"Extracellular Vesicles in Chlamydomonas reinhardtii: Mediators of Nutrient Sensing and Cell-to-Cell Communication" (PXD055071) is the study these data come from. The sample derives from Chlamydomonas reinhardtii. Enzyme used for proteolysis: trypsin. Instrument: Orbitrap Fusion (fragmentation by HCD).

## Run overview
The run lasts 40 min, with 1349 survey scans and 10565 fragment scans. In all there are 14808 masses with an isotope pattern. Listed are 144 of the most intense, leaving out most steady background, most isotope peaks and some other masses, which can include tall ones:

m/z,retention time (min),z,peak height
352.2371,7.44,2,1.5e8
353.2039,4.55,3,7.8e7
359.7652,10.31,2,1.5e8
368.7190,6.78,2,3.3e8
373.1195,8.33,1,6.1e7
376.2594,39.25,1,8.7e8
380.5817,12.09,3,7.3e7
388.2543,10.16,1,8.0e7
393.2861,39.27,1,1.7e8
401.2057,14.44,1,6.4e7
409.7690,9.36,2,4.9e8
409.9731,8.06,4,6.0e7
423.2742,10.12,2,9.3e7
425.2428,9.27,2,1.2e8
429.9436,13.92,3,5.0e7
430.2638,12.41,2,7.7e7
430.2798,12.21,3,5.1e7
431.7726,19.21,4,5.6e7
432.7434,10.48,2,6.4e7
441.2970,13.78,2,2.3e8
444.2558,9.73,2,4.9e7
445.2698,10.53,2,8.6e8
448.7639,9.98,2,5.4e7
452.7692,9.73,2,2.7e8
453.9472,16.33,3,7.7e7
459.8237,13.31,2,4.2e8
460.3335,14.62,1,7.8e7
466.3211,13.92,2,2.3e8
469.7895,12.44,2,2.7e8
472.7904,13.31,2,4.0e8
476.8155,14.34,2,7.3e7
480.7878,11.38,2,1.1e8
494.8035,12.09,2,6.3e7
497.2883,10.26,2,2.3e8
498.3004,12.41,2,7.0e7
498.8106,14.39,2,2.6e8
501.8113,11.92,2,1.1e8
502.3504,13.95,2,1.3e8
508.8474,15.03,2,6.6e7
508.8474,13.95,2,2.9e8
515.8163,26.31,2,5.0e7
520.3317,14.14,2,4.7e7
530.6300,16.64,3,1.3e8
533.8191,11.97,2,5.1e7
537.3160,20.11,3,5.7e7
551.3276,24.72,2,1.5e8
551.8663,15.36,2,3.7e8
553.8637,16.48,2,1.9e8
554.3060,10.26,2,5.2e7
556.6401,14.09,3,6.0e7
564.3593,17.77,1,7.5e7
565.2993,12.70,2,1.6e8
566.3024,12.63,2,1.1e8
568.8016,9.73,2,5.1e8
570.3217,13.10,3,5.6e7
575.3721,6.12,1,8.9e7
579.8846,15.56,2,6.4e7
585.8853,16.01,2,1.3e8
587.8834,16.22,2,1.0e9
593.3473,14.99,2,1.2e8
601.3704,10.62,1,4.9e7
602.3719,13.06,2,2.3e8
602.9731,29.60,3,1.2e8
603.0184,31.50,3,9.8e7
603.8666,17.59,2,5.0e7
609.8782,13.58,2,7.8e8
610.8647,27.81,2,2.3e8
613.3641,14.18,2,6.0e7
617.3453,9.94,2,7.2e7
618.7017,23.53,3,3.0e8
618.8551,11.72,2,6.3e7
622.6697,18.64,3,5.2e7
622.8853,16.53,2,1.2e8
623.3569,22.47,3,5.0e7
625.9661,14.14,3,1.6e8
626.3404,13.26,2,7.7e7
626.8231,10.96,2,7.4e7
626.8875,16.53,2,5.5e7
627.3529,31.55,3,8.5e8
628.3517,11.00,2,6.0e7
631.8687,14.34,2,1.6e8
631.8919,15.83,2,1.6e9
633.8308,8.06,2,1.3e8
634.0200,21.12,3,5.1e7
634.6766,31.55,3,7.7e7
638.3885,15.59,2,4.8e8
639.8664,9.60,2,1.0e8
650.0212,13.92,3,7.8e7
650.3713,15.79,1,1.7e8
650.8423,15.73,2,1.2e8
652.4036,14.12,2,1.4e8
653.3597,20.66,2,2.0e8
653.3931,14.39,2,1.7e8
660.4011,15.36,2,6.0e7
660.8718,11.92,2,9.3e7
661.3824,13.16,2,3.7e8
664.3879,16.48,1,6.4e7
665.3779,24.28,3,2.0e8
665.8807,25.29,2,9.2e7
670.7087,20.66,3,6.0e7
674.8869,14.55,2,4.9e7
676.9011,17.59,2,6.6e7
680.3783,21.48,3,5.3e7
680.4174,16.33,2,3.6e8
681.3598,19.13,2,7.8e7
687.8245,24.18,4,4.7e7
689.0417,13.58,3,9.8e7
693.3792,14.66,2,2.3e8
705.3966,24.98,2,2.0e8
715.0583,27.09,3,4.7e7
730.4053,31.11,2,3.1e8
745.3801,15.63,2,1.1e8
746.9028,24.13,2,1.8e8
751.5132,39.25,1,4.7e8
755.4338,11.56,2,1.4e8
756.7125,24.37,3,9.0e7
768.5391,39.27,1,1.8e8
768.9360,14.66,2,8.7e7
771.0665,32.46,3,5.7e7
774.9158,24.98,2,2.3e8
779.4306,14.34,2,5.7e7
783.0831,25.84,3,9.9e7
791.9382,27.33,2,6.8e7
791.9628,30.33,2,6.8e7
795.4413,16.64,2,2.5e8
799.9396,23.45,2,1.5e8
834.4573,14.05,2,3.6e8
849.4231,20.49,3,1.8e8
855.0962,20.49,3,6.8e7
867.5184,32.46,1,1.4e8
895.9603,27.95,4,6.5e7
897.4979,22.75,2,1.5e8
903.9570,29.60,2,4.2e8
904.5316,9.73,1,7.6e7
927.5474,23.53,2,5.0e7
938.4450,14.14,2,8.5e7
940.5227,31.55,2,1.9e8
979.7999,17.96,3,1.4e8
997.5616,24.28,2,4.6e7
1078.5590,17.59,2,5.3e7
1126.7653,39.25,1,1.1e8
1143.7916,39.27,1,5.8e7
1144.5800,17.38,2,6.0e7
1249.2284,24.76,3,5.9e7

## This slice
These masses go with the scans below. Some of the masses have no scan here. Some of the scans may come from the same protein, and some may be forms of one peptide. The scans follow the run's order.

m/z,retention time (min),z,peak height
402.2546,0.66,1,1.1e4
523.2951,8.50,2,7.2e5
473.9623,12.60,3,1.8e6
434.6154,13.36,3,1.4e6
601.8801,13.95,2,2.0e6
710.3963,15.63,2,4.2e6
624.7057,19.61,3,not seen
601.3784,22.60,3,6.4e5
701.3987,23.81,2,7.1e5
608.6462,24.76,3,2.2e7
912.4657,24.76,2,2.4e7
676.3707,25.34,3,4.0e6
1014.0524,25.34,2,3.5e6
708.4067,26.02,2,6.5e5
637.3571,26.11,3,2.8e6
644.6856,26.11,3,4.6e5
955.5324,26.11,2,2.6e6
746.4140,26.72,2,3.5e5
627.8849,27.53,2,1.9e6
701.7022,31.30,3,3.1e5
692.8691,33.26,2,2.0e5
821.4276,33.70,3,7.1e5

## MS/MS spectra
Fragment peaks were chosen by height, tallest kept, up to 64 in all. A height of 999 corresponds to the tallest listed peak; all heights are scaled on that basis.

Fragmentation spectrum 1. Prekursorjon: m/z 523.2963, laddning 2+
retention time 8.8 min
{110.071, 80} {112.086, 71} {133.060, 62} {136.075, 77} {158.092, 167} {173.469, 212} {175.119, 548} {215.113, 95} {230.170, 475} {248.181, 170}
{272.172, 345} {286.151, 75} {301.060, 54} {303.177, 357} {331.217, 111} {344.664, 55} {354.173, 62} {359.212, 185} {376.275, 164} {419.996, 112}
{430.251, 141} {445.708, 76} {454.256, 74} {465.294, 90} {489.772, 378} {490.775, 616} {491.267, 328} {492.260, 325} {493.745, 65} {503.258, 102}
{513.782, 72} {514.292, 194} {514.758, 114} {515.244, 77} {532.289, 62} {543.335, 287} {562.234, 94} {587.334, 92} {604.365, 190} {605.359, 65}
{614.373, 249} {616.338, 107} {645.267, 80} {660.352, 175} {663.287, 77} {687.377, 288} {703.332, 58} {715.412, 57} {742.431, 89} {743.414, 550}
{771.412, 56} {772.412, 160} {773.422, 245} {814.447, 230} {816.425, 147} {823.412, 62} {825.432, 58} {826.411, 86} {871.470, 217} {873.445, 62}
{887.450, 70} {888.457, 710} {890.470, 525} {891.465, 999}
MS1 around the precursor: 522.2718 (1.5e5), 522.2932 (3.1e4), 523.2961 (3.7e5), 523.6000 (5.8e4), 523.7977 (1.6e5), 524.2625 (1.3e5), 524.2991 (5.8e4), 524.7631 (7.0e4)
Rank 1: [+229.1629]-EAIAEAGR
Match probability: 90%
Protein: Uncharacterized protein (CHLRE_08g367100v5, A0A2K3DH09)
Interpreted peaks: 175.12 [y1 +R], 303.18 [y3 +AG], 503.26 [y5 +AE], 616.34 [y6 +I], 687.38 [y7 +A], 359.21 [b1 +[+229.1629]-E], 430.25 [b2 +A], 543.34 [b3 +I], 614.37 [b4 +A], 743.41 [b5 +E], 814.45 [b6 +A], 871.47 [b7 +G], 158.09 [y1-NH3], 215.11 [y2-NH3], 286.15 [y3-NH3], 331.22 [a1], 514.29 [precursor-H2O++], 112.09 [R-NH3 immonium], 230.17 [tag ion]

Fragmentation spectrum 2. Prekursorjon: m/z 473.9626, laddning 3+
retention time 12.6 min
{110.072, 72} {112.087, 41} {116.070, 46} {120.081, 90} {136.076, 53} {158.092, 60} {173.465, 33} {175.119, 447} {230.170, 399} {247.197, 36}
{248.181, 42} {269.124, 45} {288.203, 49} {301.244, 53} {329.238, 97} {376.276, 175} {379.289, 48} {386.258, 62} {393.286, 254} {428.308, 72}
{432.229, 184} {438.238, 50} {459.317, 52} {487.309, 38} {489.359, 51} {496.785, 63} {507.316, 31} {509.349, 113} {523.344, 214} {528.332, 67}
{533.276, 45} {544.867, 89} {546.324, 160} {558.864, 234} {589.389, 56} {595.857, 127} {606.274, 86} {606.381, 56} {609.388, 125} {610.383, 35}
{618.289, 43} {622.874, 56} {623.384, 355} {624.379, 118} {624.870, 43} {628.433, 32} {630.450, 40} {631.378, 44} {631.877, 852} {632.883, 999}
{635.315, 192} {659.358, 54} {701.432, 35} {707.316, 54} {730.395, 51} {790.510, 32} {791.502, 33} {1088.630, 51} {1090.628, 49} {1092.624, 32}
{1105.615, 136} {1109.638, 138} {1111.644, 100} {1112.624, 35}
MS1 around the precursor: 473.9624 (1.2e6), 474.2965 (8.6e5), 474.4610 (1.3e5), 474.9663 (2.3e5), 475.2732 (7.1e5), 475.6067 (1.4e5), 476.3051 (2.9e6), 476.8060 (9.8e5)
Rank 1: [+229.1629]-VVK[+229.1629]PYAER
Match probability: 99%
Protein: Dynein alpha chain, flagellar outer arm (ODA11, Q39610)
Interpreted peaks: 175.12 [y1 +R], 635.32 [y5], 496.79 [y6++ +K[+229.1629]], 546.32 [y7++ +V], 329.24 [b1 +[+229.1629]-V], 428.31 [b2 +V], 393.29 [b3++ +K[+229.1629]], 523.34 [b5++ +PY], 558.86 [b6++ +A], 623.38 [b7++ +E], 158.09 [y1-NH3], 618.29 [y5-NH3], 301.24 [a1], 112.09 [R-NH3 immonium], 136.08 [Y immonium], 230.17 [tag ion]

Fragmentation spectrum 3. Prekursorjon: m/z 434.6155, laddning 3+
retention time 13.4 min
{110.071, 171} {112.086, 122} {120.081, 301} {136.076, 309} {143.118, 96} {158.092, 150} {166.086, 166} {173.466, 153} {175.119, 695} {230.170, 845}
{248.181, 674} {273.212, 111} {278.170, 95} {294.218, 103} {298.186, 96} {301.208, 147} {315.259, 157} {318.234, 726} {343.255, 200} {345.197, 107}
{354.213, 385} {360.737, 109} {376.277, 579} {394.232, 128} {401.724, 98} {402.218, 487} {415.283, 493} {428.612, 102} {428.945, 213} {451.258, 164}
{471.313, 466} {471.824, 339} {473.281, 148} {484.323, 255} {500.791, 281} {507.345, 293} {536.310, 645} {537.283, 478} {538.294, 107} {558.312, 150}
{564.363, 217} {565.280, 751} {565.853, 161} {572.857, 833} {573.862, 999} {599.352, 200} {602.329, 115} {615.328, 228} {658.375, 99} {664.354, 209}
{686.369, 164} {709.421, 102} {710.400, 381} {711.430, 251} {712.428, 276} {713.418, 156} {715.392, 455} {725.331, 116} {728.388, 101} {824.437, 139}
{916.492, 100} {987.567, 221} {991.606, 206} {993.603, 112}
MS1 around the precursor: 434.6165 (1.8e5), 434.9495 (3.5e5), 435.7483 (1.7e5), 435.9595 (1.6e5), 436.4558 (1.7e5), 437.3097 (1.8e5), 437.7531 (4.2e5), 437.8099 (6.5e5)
Rank 1: [+229.1629]-K[+229.1629]LELANR
Match probability: 98%
Protein: Dynein alpha chain, flagellar outer arm (ODA11, Q39610)
Interpreted peaks: 175.12 [y1 +R], 473.28 [y4 +LAN], 602.33 [y5 +E], 294.22 [b1++ +[+229.1629]-K[+229.1629]], 415.28 [b3++ +LE], 471.82 [b4++ +L], 507.35 [b5++ +A], 564.36 [b6++ +N], 158.09 [y1-NH3], 428.61 [precursor-H2O+++], 428.95 [precursor-NH3+++], 112.09 [R-NH3 immonium], 230.17 [tag ion]

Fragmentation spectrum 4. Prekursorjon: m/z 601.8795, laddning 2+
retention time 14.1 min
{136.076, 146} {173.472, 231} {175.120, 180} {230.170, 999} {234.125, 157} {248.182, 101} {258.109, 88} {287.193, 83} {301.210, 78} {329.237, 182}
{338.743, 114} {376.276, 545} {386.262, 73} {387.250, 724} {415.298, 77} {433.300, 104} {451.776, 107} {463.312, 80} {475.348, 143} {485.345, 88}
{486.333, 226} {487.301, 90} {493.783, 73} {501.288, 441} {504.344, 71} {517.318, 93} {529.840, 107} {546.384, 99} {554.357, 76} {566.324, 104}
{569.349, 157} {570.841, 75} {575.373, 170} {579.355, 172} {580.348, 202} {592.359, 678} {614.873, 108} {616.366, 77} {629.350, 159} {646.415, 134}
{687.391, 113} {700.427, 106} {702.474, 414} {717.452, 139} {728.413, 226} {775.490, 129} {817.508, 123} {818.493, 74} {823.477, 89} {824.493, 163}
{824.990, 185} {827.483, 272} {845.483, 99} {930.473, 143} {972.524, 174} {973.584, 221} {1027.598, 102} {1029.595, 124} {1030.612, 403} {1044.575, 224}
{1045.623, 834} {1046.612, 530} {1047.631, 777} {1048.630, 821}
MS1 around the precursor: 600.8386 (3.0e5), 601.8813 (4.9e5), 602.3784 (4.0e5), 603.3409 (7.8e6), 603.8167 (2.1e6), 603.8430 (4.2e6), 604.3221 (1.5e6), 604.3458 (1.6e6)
Rank 1: [+229.1629]-GVDQVVK[+229.1629]
Match probability: 75%
Protein: Dynein alpha chain, flagellar outer arm (ODA11, Q39610), if the peptide is right
Interpreted peaks: 376.28 [y1 +K[+229.1629]], 475.35 [y2 +V], 702.47 [y4 +QV], 817.51 [y5 +D], 287.19 [b1 +[+229.1629]-G], 386.26 [b2 +V], 501.29 [b3 +D], 629.35 [b4 +Q], 728.41 [b5 +V], 827.48 [b6 +V], 230.17 [tag ion]

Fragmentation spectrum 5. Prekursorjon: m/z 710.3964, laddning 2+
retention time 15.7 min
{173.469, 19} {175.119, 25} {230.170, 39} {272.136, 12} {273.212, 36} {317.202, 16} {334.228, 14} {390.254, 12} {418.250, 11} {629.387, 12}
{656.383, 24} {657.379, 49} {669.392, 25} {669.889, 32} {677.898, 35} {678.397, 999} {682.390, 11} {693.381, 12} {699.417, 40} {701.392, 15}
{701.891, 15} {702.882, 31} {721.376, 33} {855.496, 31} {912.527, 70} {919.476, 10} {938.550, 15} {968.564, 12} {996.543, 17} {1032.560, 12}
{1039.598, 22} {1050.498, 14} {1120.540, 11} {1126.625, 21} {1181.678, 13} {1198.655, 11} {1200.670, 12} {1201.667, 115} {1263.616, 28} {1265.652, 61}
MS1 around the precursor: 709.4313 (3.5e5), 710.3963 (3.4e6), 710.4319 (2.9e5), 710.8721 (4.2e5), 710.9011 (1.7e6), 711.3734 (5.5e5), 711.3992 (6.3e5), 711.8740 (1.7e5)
Rank 1: [+229.1629]-STM[+15.9949]GVPTLVNR
Match probability: 90%
Protein: Uncharacterized protein (CHLRE_12g551350v5, A0A2K3D657)
Interpreted peaks: 175.12 [y1 +R], 699.42 [y6], 317.20 [b1 +[+229.1629]-S], 418.25 [b2 +T], 721.38 [b5 +M[+15.9949]GV], 919.48 [b7 +PT], 1032.56 [b8 +L], 272.14 [y2-NH3], 682.39 [y6-NH3], 657.38 [b5-CH4SO], 968.56 [b8-CH4SO], 1181.68 [b10-CH4SO], 390.25 [a2], 693.38 [a5], 678.40 [precursor-CH4SO++], 701.39 [precursor-H2O++], 230.17 [tag ion], 701.89 [precursor-H2O++ isotope]

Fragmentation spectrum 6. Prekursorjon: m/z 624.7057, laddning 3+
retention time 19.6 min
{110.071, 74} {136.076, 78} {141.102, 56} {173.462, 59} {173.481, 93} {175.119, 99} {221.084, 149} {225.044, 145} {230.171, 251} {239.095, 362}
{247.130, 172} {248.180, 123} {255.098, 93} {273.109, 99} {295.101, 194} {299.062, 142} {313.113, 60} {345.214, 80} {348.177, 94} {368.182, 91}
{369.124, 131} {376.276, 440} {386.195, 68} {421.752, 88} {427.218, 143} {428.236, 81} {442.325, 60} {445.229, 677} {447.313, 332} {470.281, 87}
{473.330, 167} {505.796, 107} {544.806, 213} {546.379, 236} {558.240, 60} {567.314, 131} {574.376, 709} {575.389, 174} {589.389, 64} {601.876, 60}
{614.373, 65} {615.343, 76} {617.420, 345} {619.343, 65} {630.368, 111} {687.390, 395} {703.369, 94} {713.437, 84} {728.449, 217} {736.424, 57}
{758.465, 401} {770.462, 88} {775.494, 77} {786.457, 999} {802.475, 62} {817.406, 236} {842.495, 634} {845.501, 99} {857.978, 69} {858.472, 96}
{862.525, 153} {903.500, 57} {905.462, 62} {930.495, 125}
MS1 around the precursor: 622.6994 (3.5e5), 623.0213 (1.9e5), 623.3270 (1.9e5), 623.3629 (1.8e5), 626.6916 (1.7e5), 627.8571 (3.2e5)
Rank 1: [+229.1629]-LVTGQNPASSAAVAK[+229.1629]
Match probability: 99%
Protein: DJ-1/PfpI domain-containing protein (CHLRE_01g004950v5, A8JFZ4)
Interpreted peaks: 376.28 [y1 +K[+229.1629]], 447.31 [y2 +A], 546.38 [y3 +V], 617.42 [y4 +A], 775.49 [y6 +SA], 862.53 [y7 +S], 442.33 [b2 +[+229.1629]-LV], 728.45 [b5 +TGQ], 842.50 [b6 +N], 758.47 [y6-NH3], 845.50 [y7-NH3], 230.17 [tag ion]

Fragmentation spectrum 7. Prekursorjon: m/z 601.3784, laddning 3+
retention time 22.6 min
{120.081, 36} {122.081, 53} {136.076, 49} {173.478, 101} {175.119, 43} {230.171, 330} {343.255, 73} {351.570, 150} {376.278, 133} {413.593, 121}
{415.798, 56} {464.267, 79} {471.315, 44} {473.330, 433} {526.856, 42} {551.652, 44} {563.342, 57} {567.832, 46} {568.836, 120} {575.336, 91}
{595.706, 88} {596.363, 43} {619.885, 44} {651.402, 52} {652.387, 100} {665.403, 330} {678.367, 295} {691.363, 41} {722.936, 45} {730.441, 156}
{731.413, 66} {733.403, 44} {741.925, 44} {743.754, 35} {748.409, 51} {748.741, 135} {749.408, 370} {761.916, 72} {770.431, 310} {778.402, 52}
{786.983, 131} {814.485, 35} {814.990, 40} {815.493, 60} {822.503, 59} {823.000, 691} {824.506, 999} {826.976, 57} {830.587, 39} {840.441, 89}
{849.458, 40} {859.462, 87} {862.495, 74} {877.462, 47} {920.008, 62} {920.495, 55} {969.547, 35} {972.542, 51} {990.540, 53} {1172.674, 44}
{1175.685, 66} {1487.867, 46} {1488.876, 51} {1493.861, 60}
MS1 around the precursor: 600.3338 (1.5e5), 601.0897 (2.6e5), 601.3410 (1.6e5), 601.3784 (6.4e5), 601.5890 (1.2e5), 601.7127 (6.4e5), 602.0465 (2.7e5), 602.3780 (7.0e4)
Rank 1: [+229.1629]-LQEMQLK[+229.1629]PK[+229.1629]
Match probability: 99%
Protein: rRNA 2'-O-methyltransferase fibrillarin (CHLRE_02g077300v5, A8IA86)
Interpreted peaks: 376.28 [y1 +K[+229.1629]], 473.33 [y2 +P], 830.59 [y3 +K[+229.1629]], 415.80 [y3++], 730.44 [y8++], 343.26 [b1 +[+229.1629]-L], 471.32 [b2 +Q], 859.46 [b5 +EMQ], 972.54 [b6 +L], 665.40 [b7++ +K[+229.1629]], 595.71 [precursor-NH3+++], 230.17 [tag ion]

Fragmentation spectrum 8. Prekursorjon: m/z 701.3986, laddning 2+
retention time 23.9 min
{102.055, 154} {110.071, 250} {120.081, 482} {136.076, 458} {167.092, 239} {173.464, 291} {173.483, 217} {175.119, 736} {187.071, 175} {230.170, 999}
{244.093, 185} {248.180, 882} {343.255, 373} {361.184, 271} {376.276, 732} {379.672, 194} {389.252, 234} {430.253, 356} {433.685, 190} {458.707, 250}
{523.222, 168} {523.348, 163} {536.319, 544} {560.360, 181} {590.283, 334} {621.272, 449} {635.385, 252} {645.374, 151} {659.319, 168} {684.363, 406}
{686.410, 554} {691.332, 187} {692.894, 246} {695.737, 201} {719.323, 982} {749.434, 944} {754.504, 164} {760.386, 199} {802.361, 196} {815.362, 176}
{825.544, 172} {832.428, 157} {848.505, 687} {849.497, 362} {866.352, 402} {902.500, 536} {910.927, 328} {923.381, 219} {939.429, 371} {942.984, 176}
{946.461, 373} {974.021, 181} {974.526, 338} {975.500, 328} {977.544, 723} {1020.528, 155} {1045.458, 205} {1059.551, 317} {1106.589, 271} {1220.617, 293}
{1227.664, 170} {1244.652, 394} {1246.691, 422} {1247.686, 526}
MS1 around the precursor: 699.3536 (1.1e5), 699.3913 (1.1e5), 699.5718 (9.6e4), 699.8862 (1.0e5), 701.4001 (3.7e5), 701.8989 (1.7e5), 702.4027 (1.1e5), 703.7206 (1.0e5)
Rank 1: [+229.1629]-LINALASEGER
Match probability: 90%
Protein: Dynein alpha chain, flagellar outer arm (ODA11, Q39610)
Interpreted peaks: 175.12 [y1 +R], 361.18 [y3 +GE], 832.43 [y8], 946.46 [y9 +N], 1059.55 [y10 +I], 343.26 [b1 +[+229.1629]-L], 754.50 [b5], 825.54 [b6 +A], 1227.66 [b10], 692.89 [precursor-NH3++], 102.06 [E immonium], 230.17 [tag ion]

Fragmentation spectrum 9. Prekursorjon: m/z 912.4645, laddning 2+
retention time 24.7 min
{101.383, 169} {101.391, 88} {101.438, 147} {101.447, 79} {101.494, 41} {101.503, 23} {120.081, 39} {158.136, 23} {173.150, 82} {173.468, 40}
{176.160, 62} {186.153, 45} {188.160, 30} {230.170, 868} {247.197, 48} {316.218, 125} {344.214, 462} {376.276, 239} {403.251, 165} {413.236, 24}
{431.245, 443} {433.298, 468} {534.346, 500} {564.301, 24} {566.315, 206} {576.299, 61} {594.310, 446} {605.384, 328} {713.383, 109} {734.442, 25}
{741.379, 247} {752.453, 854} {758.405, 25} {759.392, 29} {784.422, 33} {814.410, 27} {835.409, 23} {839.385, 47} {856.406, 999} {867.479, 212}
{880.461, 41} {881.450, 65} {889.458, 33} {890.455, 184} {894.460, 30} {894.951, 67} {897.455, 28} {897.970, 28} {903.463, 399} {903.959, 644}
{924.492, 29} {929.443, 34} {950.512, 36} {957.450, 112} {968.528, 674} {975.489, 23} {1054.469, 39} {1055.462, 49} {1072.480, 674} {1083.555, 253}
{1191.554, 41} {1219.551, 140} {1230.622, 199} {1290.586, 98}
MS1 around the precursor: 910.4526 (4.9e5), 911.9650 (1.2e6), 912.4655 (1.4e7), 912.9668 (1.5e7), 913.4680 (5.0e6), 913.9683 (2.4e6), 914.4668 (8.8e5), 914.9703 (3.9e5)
Rank 1: [+229.1629]-NSYFDTDFATGK[+229.1629]
Match probability: 99%
Protein: Pherophorin domain-containing protein (CHLRE_09g409901v5, A0A2K3DFJ2)
Interpreted peaks: 376.28 [y1 +K[+229.1629]], 433.30 [y2 +G], 534.35 [y3 +T], 605.38 [y4 +A], 752.45 [y5 +F], 867.48 [y6 +D], 968.53 [y7 +T], 1083.56 [y8 +D], 1230.62 [y9 +F], 344.21 [b1 +[+229.1629]-N], 431.25 [b2 +S], 594.31 [b3 +Y], 741.38 [b4 +F], 856.41 [b5 +D], 957.45 [b6 +T], 1072.48 [b7 +D], 1219.55 [b8 +F], 1290.59 [b9 +A], 734.44 [y5-H2O], 950.51 [y7-H2O], 413.24 [b2-H2O], 576.30 [b3-H2O], 839.39 [b5-NH3], 1054.47 [b7-H2O], 1055.46 [b7-NH3], 316.22 [a1], 403.25 [a2], 566.32 [a3], 713.38 [a4], 1191.55 [a8], 903.46 [precursor-H2O++], 903.96 [precursor-NH3++], 120.08 [F immonium], 230.17 [tag ion]

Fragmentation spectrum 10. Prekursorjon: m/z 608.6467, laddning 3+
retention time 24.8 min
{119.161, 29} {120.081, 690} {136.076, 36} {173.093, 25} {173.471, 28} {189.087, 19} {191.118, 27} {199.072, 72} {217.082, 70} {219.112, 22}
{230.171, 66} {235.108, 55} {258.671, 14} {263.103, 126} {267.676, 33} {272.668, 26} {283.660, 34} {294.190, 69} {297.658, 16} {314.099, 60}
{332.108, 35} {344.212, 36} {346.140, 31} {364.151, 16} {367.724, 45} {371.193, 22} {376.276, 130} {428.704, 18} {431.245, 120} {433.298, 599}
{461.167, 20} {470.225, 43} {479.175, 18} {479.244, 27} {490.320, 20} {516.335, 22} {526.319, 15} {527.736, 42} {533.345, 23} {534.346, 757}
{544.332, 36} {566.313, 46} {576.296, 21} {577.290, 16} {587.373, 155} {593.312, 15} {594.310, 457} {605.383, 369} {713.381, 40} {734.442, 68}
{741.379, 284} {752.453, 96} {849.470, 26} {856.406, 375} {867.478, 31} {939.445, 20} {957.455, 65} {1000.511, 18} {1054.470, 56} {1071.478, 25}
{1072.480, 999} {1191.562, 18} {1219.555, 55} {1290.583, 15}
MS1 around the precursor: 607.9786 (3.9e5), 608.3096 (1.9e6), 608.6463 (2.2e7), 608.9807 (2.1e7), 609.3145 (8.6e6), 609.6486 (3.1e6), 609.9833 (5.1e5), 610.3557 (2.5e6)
Same neutral mass as scan 9, at another charge and at about the same time. Recurring here: that scan's b8, b9, y1, y2, y3, y4, y5 and y6.
Rank 1: [+229.1629]-NSYFDTDFATGK[+229.1629]
Match probability: 99%
Protein: Pherophorin domain-containing protein (CHLRE_09g409901v5, A0A2K3DFJ2)
Interpreted peaks: 376.28 [y1 +K[+229.1629]], 433.30 [y2 +G], 534.35 [y3 +T], 267.68 [y3++], 605.38 [y4 +A], 752.45 [y5 +F], 867.48 [y6 +D], 344.21 [b1 +[+229.1629]-N], 431.25 [b2 +S], 594.31 [b3 +Y], 741.38 [b4 +F], 856.41 [b5 +D], 957.46 [b6 +T], 1072.48 [b7 +D], 1219.56 [b8 +F], 1290.58 [b9 +A], 516.34 [y3-H2O], 258.67 [y3-H2O++], 587.37 [y4-H2O], 294.19 [y4-H2O++], 734.44 [y5-H2O], 367.72 [y5-H2O++], 849.47 [y6-H2O], 576.30 [b3-H2O], 939.45 [b6-H2O], 1054.47 [b7-H2O], 566.31 [a3], 713.38 [a4], 173.09 [internal-AT], 189.09 [internal-DT-CO], 191.12 [internal-FA-CO], 199.07 [internal-DT-H2O], 217.08 [internal-DT], 219.11 [internal-FA], 235.11 [internal-FD-CO], 263.10 [internal-FD], 314.10 [internal-DTD-H2O], 332.11 [internal-DTD], 346.14 [internal-FDT-H2O], 364.15 [internal-FDT], 479.18 [internal-FDTD], 120.08 [F immonium], 136.08 [Y immonium], 230.17 [tag ion]

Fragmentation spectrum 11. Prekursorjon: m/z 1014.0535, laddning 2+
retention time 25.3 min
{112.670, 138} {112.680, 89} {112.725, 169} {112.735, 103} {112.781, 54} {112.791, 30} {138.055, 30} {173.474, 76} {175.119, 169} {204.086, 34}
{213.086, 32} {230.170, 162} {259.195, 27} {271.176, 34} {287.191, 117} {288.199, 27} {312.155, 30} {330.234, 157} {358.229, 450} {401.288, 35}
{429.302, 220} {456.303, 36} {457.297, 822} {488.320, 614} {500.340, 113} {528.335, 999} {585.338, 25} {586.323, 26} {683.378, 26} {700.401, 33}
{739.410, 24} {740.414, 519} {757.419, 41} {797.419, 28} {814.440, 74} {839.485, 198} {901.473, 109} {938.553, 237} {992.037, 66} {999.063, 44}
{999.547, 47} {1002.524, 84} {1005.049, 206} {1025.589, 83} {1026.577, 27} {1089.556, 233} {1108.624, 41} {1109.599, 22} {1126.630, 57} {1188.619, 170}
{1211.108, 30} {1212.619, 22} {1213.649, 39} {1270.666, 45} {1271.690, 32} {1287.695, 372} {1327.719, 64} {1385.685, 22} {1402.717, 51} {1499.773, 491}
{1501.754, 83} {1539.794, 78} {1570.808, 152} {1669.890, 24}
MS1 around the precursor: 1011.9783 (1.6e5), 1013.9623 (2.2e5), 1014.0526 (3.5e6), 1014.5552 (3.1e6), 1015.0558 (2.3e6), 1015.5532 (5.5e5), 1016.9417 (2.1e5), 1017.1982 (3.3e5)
Rank 1: [+229.1629]-GAVAPDVVSTSGGPDSLLR
Match probability: 99%
Protein: Uncharacterized protein (CHLRE_12g551350v5, A0A2K3D657)
Interpreted peaks: 175.12 [y1 +R], 288.20 [y2 +L], 401.29 [y3 +L], 488.32 [y4 +S], 700.40 [y6 +PD], 757.42 [y7 +G], 814.44 [y8 +G], 901.47 [y9 +S], 1002.52 [y10 +T], 1089.56 [y11 +S], 1188.62 [y12 +V], 1287.70 [y13 +V], 1402.72 [y14 +D], 1499.77 [y15 +P], 1570.81 [y16 +A], 1669.89 [y17 +V], 287.19 [b1 +[+229.1629]-G], 358.23 [b2 +A], 457.30 [b3 +V], 528.34 [b4 +A], 740.41 [b6 +PD], 839.49 [b7 +V], 938.55 [b8 +V], 1025.59 [b9 +S], 1126.63 [b10 +T], 1213.65 [b11 +S], 1327.72 [b13 +GG], 1539.79 [b15 +PD], 271.18 [y2-NH3], 585.34 [y5-H2O], 586.32 [y5-NH3], 683.38 [y6-NH3], 739.41 [y7-H2O], 797.42 [y8-NH3], 1385.69 [y14-NH3], 1108.62 [b10-H2O], 259.20 [a1], 330.23 [a2], 429.30 [a3], 500.34 [a4], 1005.05 [precursor-H2O++], 213.09 [internal-PD], 312.16 [internal-PDV], 230.17 [tag ion]

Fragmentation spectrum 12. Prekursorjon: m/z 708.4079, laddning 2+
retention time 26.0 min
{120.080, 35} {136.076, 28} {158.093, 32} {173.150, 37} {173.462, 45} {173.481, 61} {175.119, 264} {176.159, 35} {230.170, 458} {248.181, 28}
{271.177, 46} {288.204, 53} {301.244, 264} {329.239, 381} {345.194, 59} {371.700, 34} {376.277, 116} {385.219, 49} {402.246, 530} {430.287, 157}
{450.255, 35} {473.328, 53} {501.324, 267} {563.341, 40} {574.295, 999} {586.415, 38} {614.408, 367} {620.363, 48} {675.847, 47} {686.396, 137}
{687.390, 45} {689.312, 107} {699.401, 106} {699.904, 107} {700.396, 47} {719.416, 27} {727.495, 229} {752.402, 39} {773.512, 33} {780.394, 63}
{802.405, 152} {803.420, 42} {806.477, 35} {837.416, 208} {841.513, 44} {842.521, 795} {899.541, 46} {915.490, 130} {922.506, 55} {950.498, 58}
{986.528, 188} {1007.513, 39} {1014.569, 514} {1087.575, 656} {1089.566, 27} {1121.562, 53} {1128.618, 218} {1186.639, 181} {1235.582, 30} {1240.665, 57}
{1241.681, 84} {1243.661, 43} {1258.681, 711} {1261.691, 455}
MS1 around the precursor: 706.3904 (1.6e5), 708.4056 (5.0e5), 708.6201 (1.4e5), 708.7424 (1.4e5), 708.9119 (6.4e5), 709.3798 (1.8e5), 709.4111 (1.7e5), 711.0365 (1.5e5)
Rank 1: [+229.1629]-VTALLDGDNIR
Match probability: 99%
Protein: Adenylyl-sulfate kinase (EZY13, A2PZC4)
Interpreted peaks: 175.12 [y1 +R], 288.20 [y2 +I], 402.25 [y3 +N], 574.30 [y5 +GD], 802.41 [y7 +LD], 915.49 [y8 +L], 986.53 [y9 +A], 1087.58 [y10 +T], 329.24 [b1 +[+229.1629]-V], 430.29 [b2 +T], 501.32 [b3 +A], 614.41 [b4 +L], 727.50 [b5 +L], 842.52 [b6 +D], 899.54 [b7 +G], 1014.57 [b8 +D], 1128.62 [b9 +N], 158.09 [y1-NH3], 271.18 [y2-NH3], 385.22 [y3-NH3], 301.24 [a1], 473.33 [a3], 586.42 [a4], 699.40 [precursor-H2O++], 230.17 [tag ion], 699.90 [precursor-H2O++ isotope]

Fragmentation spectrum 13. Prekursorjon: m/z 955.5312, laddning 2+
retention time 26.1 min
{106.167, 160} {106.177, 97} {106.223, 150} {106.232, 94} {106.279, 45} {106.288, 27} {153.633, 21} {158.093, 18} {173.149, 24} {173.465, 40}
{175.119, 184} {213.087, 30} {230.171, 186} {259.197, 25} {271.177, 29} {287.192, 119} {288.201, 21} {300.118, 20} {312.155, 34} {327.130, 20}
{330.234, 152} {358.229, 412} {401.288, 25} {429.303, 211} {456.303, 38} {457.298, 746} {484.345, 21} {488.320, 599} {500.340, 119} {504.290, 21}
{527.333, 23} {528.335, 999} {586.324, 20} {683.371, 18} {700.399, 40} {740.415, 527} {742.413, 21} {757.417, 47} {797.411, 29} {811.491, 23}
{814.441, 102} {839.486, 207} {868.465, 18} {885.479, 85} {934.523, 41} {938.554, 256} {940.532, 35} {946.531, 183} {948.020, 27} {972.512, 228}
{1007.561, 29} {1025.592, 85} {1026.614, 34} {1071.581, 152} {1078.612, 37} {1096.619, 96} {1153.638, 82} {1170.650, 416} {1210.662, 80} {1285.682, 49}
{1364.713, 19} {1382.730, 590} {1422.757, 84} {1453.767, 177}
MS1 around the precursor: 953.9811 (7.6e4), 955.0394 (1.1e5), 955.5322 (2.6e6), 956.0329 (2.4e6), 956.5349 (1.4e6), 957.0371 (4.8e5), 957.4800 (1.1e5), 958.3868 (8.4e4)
Rank 1: [+229.1629]-GAVAPDVVSAGGPDSLLR
Match probability: 99%
Protein: Uncharacterized protein (CHLRE_12g551350v5, A0A2K3D657)
Interpreted peaks: 175.12 [y1 +R], 288.20 [y2 +L], 401.29 [y3 +L], 488.32 [y4 +S], 700.40 [y6 +PD], 757.42 [y7 +G], 814.44 [y8 +G], 885.48 [y9 +A], 972.51 [y10 +S], 1071.58 [y11 +V], 1170.65 [y12 +V], 1285.68 [y13 +D], 1382.73 [y14 +P], 1453.77 [y15 +A], 287.19 [b1 +[+229.1629]-G], 358.23 [b2 +A], 457.30 [b3 +V], 528.34 [b4 +A], 740.42 [b6 +PD], 839.49 [b7 +V], 938.55 [b8 +V], 1025.59 [b9 +S], 1096.62 [b10 +A], 1153.64 [b11 +G], 1210.66 [b12 +G], 1422.76 [b14 +PD], 158.09 [y1-NH3], 271.18 [y2-NH3], 586.32 [y5-NH3], 683.37 [y6-NH3], 797.41 [y8-NH3], 1364.71 [y14-H2O], 1078.61 [b10-H2O], 259.20 [a1], 330.23 [a2], 429.30 [a3], 500.34 [a4], 811.49 [a7], 946.53 [precursor-H2O++], 213.09 [internal-PD], 300.12 [internal-PDS], 312.16 [internal-PDV], 327.13 [internal-GGPD], 230.17 [tag ion]

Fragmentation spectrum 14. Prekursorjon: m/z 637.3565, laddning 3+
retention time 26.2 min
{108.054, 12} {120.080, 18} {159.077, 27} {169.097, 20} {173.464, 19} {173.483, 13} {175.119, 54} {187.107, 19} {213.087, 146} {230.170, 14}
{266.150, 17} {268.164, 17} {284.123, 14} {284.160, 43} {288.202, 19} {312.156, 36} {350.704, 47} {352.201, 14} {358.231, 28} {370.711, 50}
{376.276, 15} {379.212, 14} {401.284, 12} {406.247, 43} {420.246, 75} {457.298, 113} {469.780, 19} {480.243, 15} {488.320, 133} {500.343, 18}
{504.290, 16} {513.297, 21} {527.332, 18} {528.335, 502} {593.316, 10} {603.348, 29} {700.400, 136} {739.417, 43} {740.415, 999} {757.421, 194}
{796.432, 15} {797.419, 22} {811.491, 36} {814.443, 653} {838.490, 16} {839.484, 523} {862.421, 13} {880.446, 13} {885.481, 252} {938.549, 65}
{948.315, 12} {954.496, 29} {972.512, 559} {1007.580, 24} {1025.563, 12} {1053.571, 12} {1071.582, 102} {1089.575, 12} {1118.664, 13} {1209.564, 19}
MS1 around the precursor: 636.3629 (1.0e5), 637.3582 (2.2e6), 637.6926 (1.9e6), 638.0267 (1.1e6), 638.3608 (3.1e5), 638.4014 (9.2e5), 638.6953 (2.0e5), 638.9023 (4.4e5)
The same neutral mass as scan 13, at another charge and at about the same time. Shared peaks include that scan's y3, y4, y6, y7, y8, y9, y10 and y11.
Rank 1: [+229.1629]-GAVAPDVVSAGGPDSLLR
Match probability: 99%
Protein: Uncharacterized protein (CHLRE_12g551350v5, A0A2K3D657)
Interpreted peaks: 175.12 [y1 +R], 288.20 [y2 +L], 401.28 [y3 +L], 488.32 [y4 +S], 603.35 [y5 +D], 700.40 [y6 +P], 350.70 [y6++], 757.42 [y7 +G], 379.21 [y7++], 814.44 [y8 +G], 885.48 [y9 +A], 972.51 [y10 +S], 1071.58 [y11 +V], 358.23 [b2 +[+229.1629]-GA], 457.30 [b3 +V], 528.34 [b4 +A], 740.42 [b6 +PD], 839.48 [b7 +V], 938.55 [b8 +V], 739.42 [y7-H2O], 796.43 [y8-H2O], 797.42 [y8-NH3], 954.50 [y10-H2O], 1053.57 [y11-H2O], 1007.58 [b9-H2O], 500.34 [a4], 811.49 [a7], 159.08 [internal-SA], 169.10 [internal-AP], 187.11 [internal-VS], 213.09 [internal-PD], 268.16 [internal-VAP], 284.12 [internal-APD], 312.16 [internal-PDV], 230.17 [tag ion]

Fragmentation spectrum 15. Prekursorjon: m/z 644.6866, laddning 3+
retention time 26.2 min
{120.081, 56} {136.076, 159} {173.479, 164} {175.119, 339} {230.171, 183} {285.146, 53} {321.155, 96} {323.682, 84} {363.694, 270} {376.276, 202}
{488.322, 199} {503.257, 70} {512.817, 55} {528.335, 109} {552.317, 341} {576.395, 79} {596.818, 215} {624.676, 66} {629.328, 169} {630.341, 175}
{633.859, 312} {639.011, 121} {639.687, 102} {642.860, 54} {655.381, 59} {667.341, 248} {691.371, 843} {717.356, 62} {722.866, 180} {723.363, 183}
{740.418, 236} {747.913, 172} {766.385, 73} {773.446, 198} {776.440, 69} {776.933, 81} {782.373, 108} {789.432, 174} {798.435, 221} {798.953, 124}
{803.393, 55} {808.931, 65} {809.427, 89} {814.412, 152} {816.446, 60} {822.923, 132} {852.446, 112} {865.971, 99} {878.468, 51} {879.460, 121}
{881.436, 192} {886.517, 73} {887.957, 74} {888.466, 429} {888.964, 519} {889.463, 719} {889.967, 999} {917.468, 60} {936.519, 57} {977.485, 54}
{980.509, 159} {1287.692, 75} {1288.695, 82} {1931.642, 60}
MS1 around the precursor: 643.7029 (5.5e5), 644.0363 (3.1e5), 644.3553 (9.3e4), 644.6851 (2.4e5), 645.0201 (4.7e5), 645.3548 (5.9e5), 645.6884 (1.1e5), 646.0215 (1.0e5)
Rank 1: [+229.1629]-C[+57.0215]VRPPLVVDDITYR
Match probability: 75%
Protein: 5-methyltetrahydropteroyltriglutamate--homocysteine S-methyltransferase (CHLRE_03g180750v5, A8JH37), if the peptide is right
Interpreted peaks: 175.12 [y1 +R], 552.32 [y4 +ITY], 667.34 [y5 +D], 782.37 [y6 +D], 881.44 [y7 +V], 980.51 [y8 +V], 1287.69 [y11 +PPL], 879.46 [b13++], 321.16 [y2-NH3], 789.43 [b12-NH3++], 639.01 [precursor-NH3+++], 136.08 [Y immonium], 230.17 [tag ion], 1288.70 [y11 isotope]

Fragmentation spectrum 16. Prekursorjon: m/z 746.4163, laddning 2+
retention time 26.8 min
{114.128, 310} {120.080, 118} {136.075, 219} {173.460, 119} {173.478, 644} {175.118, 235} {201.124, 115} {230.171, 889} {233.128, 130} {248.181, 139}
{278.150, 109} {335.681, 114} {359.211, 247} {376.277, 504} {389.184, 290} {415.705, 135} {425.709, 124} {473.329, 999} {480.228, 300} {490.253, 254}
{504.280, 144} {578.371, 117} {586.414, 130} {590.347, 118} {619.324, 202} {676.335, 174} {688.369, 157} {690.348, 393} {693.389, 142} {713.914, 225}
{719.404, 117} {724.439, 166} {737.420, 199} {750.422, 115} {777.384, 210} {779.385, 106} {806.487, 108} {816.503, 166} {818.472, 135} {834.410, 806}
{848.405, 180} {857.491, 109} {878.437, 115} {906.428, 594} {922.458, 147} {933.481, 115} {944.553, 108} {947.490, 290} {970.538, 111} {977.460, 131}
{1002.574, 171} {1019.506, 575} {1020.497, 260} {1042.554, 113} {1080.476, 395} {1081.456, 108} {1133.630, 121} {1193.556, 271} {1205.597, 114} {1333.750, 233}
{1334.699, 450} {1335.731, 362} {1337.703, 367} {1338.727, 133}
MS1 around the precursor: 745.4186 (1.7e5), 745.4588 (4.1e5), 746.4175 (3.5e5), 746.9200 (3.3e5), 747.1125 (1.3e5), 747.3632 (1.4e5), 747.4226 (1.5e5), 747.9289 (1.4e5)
Rank 1: [+229.1629]-EMWTEIPK[+229.1629]
Match probability: 99%
Protein: Small nuclear ribonucleoprotein Sm D2 (CHLRE_10g453450v5, A8I074)
Interpreted peaks: 376.28 [y1 +K[+229.1629]], 473.33 [y2 +P], 586.41 [y3 +I], 816.50 [y5 +TE], 1002.57 [y6 +W], 1133.63 [y7 +M], 359.21 [b1 +[+229.1629]-E], 490.25 [b2 +M], 676.34 [b3 +W], 777.38 [b4 +T], 906.43 [b5 +E], 1019.51 [b6 +I], 737.42 [precursor-H2O++], 230.17 [tag ion]

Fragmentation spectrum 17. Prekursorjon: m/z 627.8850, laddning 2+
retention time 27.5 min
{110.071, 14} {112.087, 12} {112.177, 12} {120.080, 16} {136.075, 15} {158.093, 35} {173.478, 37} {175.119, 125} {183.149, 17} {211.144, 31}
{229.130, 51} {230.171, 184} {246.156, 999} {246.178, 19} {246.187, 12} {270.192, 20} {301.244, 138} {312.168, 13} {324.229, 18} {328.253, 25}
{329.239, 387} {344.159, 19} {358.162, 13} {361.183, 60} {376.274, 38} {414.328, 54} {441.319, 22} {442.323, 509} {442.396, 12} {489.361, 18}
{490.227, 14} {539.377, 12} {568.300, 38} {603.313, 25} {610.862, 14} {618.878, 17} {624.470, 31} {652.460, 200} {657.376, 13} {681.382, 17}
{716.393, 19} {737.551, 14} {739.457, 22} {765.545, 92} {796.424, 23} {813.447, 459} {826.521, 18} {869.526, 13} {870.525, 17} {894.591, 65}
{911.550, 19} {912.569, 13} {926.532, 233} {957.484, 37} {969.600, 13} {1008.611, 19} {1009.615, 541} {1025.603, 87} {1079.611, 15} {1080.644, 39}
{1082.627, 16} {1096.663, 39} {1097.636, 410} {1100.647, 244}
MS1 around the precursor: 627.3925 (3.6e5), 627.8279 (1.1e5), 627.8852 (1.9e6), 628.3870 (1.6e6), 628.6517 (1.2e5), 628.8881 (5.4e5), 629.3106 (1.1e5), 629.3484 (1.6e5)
Rank 1: [+229.1629]-VIPIIEDAR
Match probability: 99%
Protein: rRNA 2'-O-methyltransferase fibrillarin (CHLRE_02g077300v5, A8IA86)
Interpreted peaks: 175.12 [y1 +R], 246.16 [y2 +A], 361.18 [y3 +D], 490.23 [y4 +E], 603.31 [y5 +I], 716.39 [y6 +I], 813.45 [y7 +P], 926.53 [y8 +I], 329.24 [b1 +[+229.1629]-V], 442.32 [b2 +I], 539.38 [b3 +P], 652.46 [b4 +I], 765.55 [b5 +I], 894.59 [b6 +E], 1009.62 [b7 +D], 1080.64 [b8 +A], 158.09 [y1-NH3], 229.13 [y2-NH3], 344.16 [y3-NH3], 796.42 [y7-NH3], 301.24 [a1], 414.33 [a2], 737.55 [a5], 618.88 [precursor-H2O++], 183.15 [internal-IP-CO], 211.14 [internal-IP], 324.23 [internal-IPI], 358.16 [internal-IED], 568.30 [internal-PIIED], 112.09 [R-NH3 immonium], 230.17 [tag ion]

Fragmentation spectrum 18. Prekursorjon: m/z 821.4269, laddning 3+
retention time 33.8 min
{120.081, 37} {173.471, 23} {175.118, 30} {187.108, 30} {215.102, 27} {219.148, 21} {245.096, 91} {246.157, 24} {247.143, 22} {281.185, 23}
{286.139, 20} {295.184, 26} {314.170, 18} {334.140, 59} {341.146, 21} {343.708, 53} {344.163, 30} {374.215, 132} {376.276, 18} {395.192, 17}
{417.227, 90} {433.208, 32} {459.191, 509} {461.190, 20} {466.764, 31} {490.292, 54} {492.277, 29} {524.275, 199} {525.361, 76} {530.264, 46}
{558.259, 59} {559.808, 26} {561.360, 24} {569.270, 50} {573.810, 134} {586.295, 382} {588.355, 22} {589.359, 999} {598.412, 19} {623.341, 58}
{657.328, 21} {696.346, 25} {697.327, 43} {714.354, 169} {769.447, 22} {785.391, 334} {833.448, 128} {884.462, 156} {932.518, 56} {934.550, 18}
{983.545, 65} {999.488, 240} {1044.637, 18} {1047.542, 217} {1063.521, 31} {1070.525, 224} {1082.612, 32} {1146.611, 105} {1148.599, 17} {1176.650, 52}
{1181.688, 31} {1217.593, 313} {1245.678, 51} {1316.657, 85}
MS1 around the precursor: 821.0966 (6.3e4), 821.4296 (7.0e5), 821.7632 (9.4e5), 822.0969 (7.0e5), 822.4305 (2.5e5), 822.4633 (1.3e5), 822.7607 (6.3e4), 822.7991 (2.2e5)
Rank 1: [+229.1629]-M[+15.9949]LVPM[+15.9949]VDVVFADVAQPDQAR
Match probability: 99%
Protein: rRNA 2'-O-methyltransferase fibrillarin (CHLRE_02g077300v5, A8IA86)
Interpreted peaks: 175.12 [y1 +R], 246.16 [y2 +A], 374.22 [y3 +Q], 586.30 [y5 +PD], 714.35 [y6 +Q], 785.39 [y7 +A], 884.46 [y8 +V], 999.49 [y9 +D], 1070.53 [y10 +A], 1217.59 [y11 +F], 1316.66 [y12 +V], 490.29 [b2 +[+229.1629]-M[+15.9949]L], 589.36 [b3 +V], 833.45 [b5 +PM[+15.9949]], 932.52 [b6 +V], 1047.54 [b7 +D], 1146.61 [b8 +V], 1245.68 [b9 +V], 569.27 [y5-NH3], 696.35 [y6-H2O], 697.33 [y6-NH3], 525.36 [b3-CH4SO], 769.45 [b5-CH4SO], 983.55 [b7-CH4SO], 1082.61 [b8-CH4SO], 1181.69 [b9-CH4SO], 561.36 [a3], 187.11 [internal-VD-CO], 215.10 [internal-VD], 219.15 [internal-VF-CO], 245.10 [internal-PM[+15.9949]], 247.14 [internal-VF], 286.14 [internal-ADV], 314.17 [internal-VDV], 334.14 [internal-FAD], 341.15 [internal-QPD], 344.16 [internal-VPM[+15.9949]], 433.21 [internal-VFAD], 459.19 [internal-PM[+15.9949]VD], 558.26 [internal-PM[+15.9949]VDV], 657.33 [internal-PM[+15.9949]VDVV], 120.08 [F immonium]

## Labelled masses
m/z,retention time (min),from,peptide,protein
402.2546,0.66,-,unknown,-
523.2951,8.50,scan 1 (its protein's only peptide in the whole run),[+229.1629]-EAIAEAGR,Uncharacterized protein (A0A2K3DH09) (rests on one peptide)
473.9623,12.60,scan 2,[+229.1629]-VVK[+229.1629]PYAER,ODA11
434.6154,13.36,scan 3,[+229.1629]-K[+229.1629]LELANR,ODA11
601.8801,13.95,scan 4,[+229.1629]-GVDQVVK[+229.1629] (uncertain),"ODA11, if the peptide is right"
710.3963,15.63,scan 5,[+229.1629]-STM[+15.9949]GVPTLVNR,Uncharacterized protein (A0A2K3D657)
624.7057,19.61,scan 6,[+229.1629]-LVTGQNPASSAAVAK[+229.1629],DJ-1/PfpI domain-containing protein (A8JFZ4)
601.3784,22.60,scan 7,[+229.1629]-LQEMQLK[+229.1629]PK[+229.1629],rRNA 2'-O-methyltransferase fibrillarin (A8IA86)
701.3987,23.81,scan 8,[+229.1629]-LINALASEGER,ODA11
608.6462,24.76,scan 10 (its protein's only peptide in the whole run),[+229.1629]-NSYFDTDFATGK[+229.1629],Pherophorin domain-containing protein (A0A2K3DFJ2) (rests on one peptide)
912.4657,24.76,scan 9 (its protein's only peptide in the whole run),[+229.1629]-NSYFDTDFATGK[+229.1629],Pherophorin domain-containing protein (A0A2K3DFJ2) (rests on one peptide)
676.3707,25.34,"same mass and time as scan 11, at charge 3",[+229.1629]-GAVAPDVVSTSGGPDSLLR,Uncharacterized protein (A0A2K3D657)
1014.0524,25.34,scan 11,[+229.1629]-GAVAPDVVSTSGGPDSLLR,Uncharacterized protein (A0A2K3D657)
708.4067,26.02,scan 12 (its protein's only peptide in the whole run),[+229.1629]-VTALLDGDNIR,EZY13 (rests on one peptide)
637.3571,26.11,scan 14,[+229.1629]-GAVAPDVVSAGGPDSLLR,Uncharacterized protein (A0A2K3D657)
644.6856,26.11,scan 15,[+229.1629]-C[+57.0215]VRPPLVVDDITYR (uncertain),"5-methyltetrahydropteroyltriglutamate--homocysteine S-methyltransferase (A8JH37), if the peptide is right"
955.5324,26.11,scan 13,[+229.1629]-GAVAPDVVSAGGPDSLLR,Uncharacterized protein (A0A2K3D657)
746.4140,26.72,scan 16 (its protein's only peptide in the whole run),[+229.1629]-EMWTEIPK[+229.1629],Small nuclear ribonucleoprotein Sm D2 (A8I074) (rests on one peptide)
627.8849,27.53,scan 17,[+229.1629]-VIPIIEDAR,rRNA 2'-O-methyltransferase fibrillarin (A8IA86)
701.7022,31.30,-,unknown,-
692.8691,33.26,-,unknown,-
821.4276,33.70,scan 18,[+229.1629]-M[+15.9949]LVPM[+15.9949]VDVVFADVAQPDQAR,rRNA 2'-O-methyltransferase fibrillarin (A8IA86)

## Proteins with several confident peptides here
- Scans 2, 3 and 8: 3 peptides of Dynein alpha chain, flagellar outer arm (ODA11, Q39610). These scans cover residues 2185-2192 and 3237-3254 of its 4499 residues. Scan 4 may belong here too.
- Scans 5, 11, 13 and 14: 3 peptides of Uncharacterized protein (CHLRE_12g551350v5, A0A2K3D657). These scans cover residues 310-327, 597-607 and 801-819 of its 1127 residues.
- Scans 7, 17 and 18: 3 peptides of rRNA 2'-O-methyltransferase fibrillarin (CHLRE_02g077300v5, A8IA86). These scans cover residues 204-212, 219-238 and 280-288 of its 315 residues.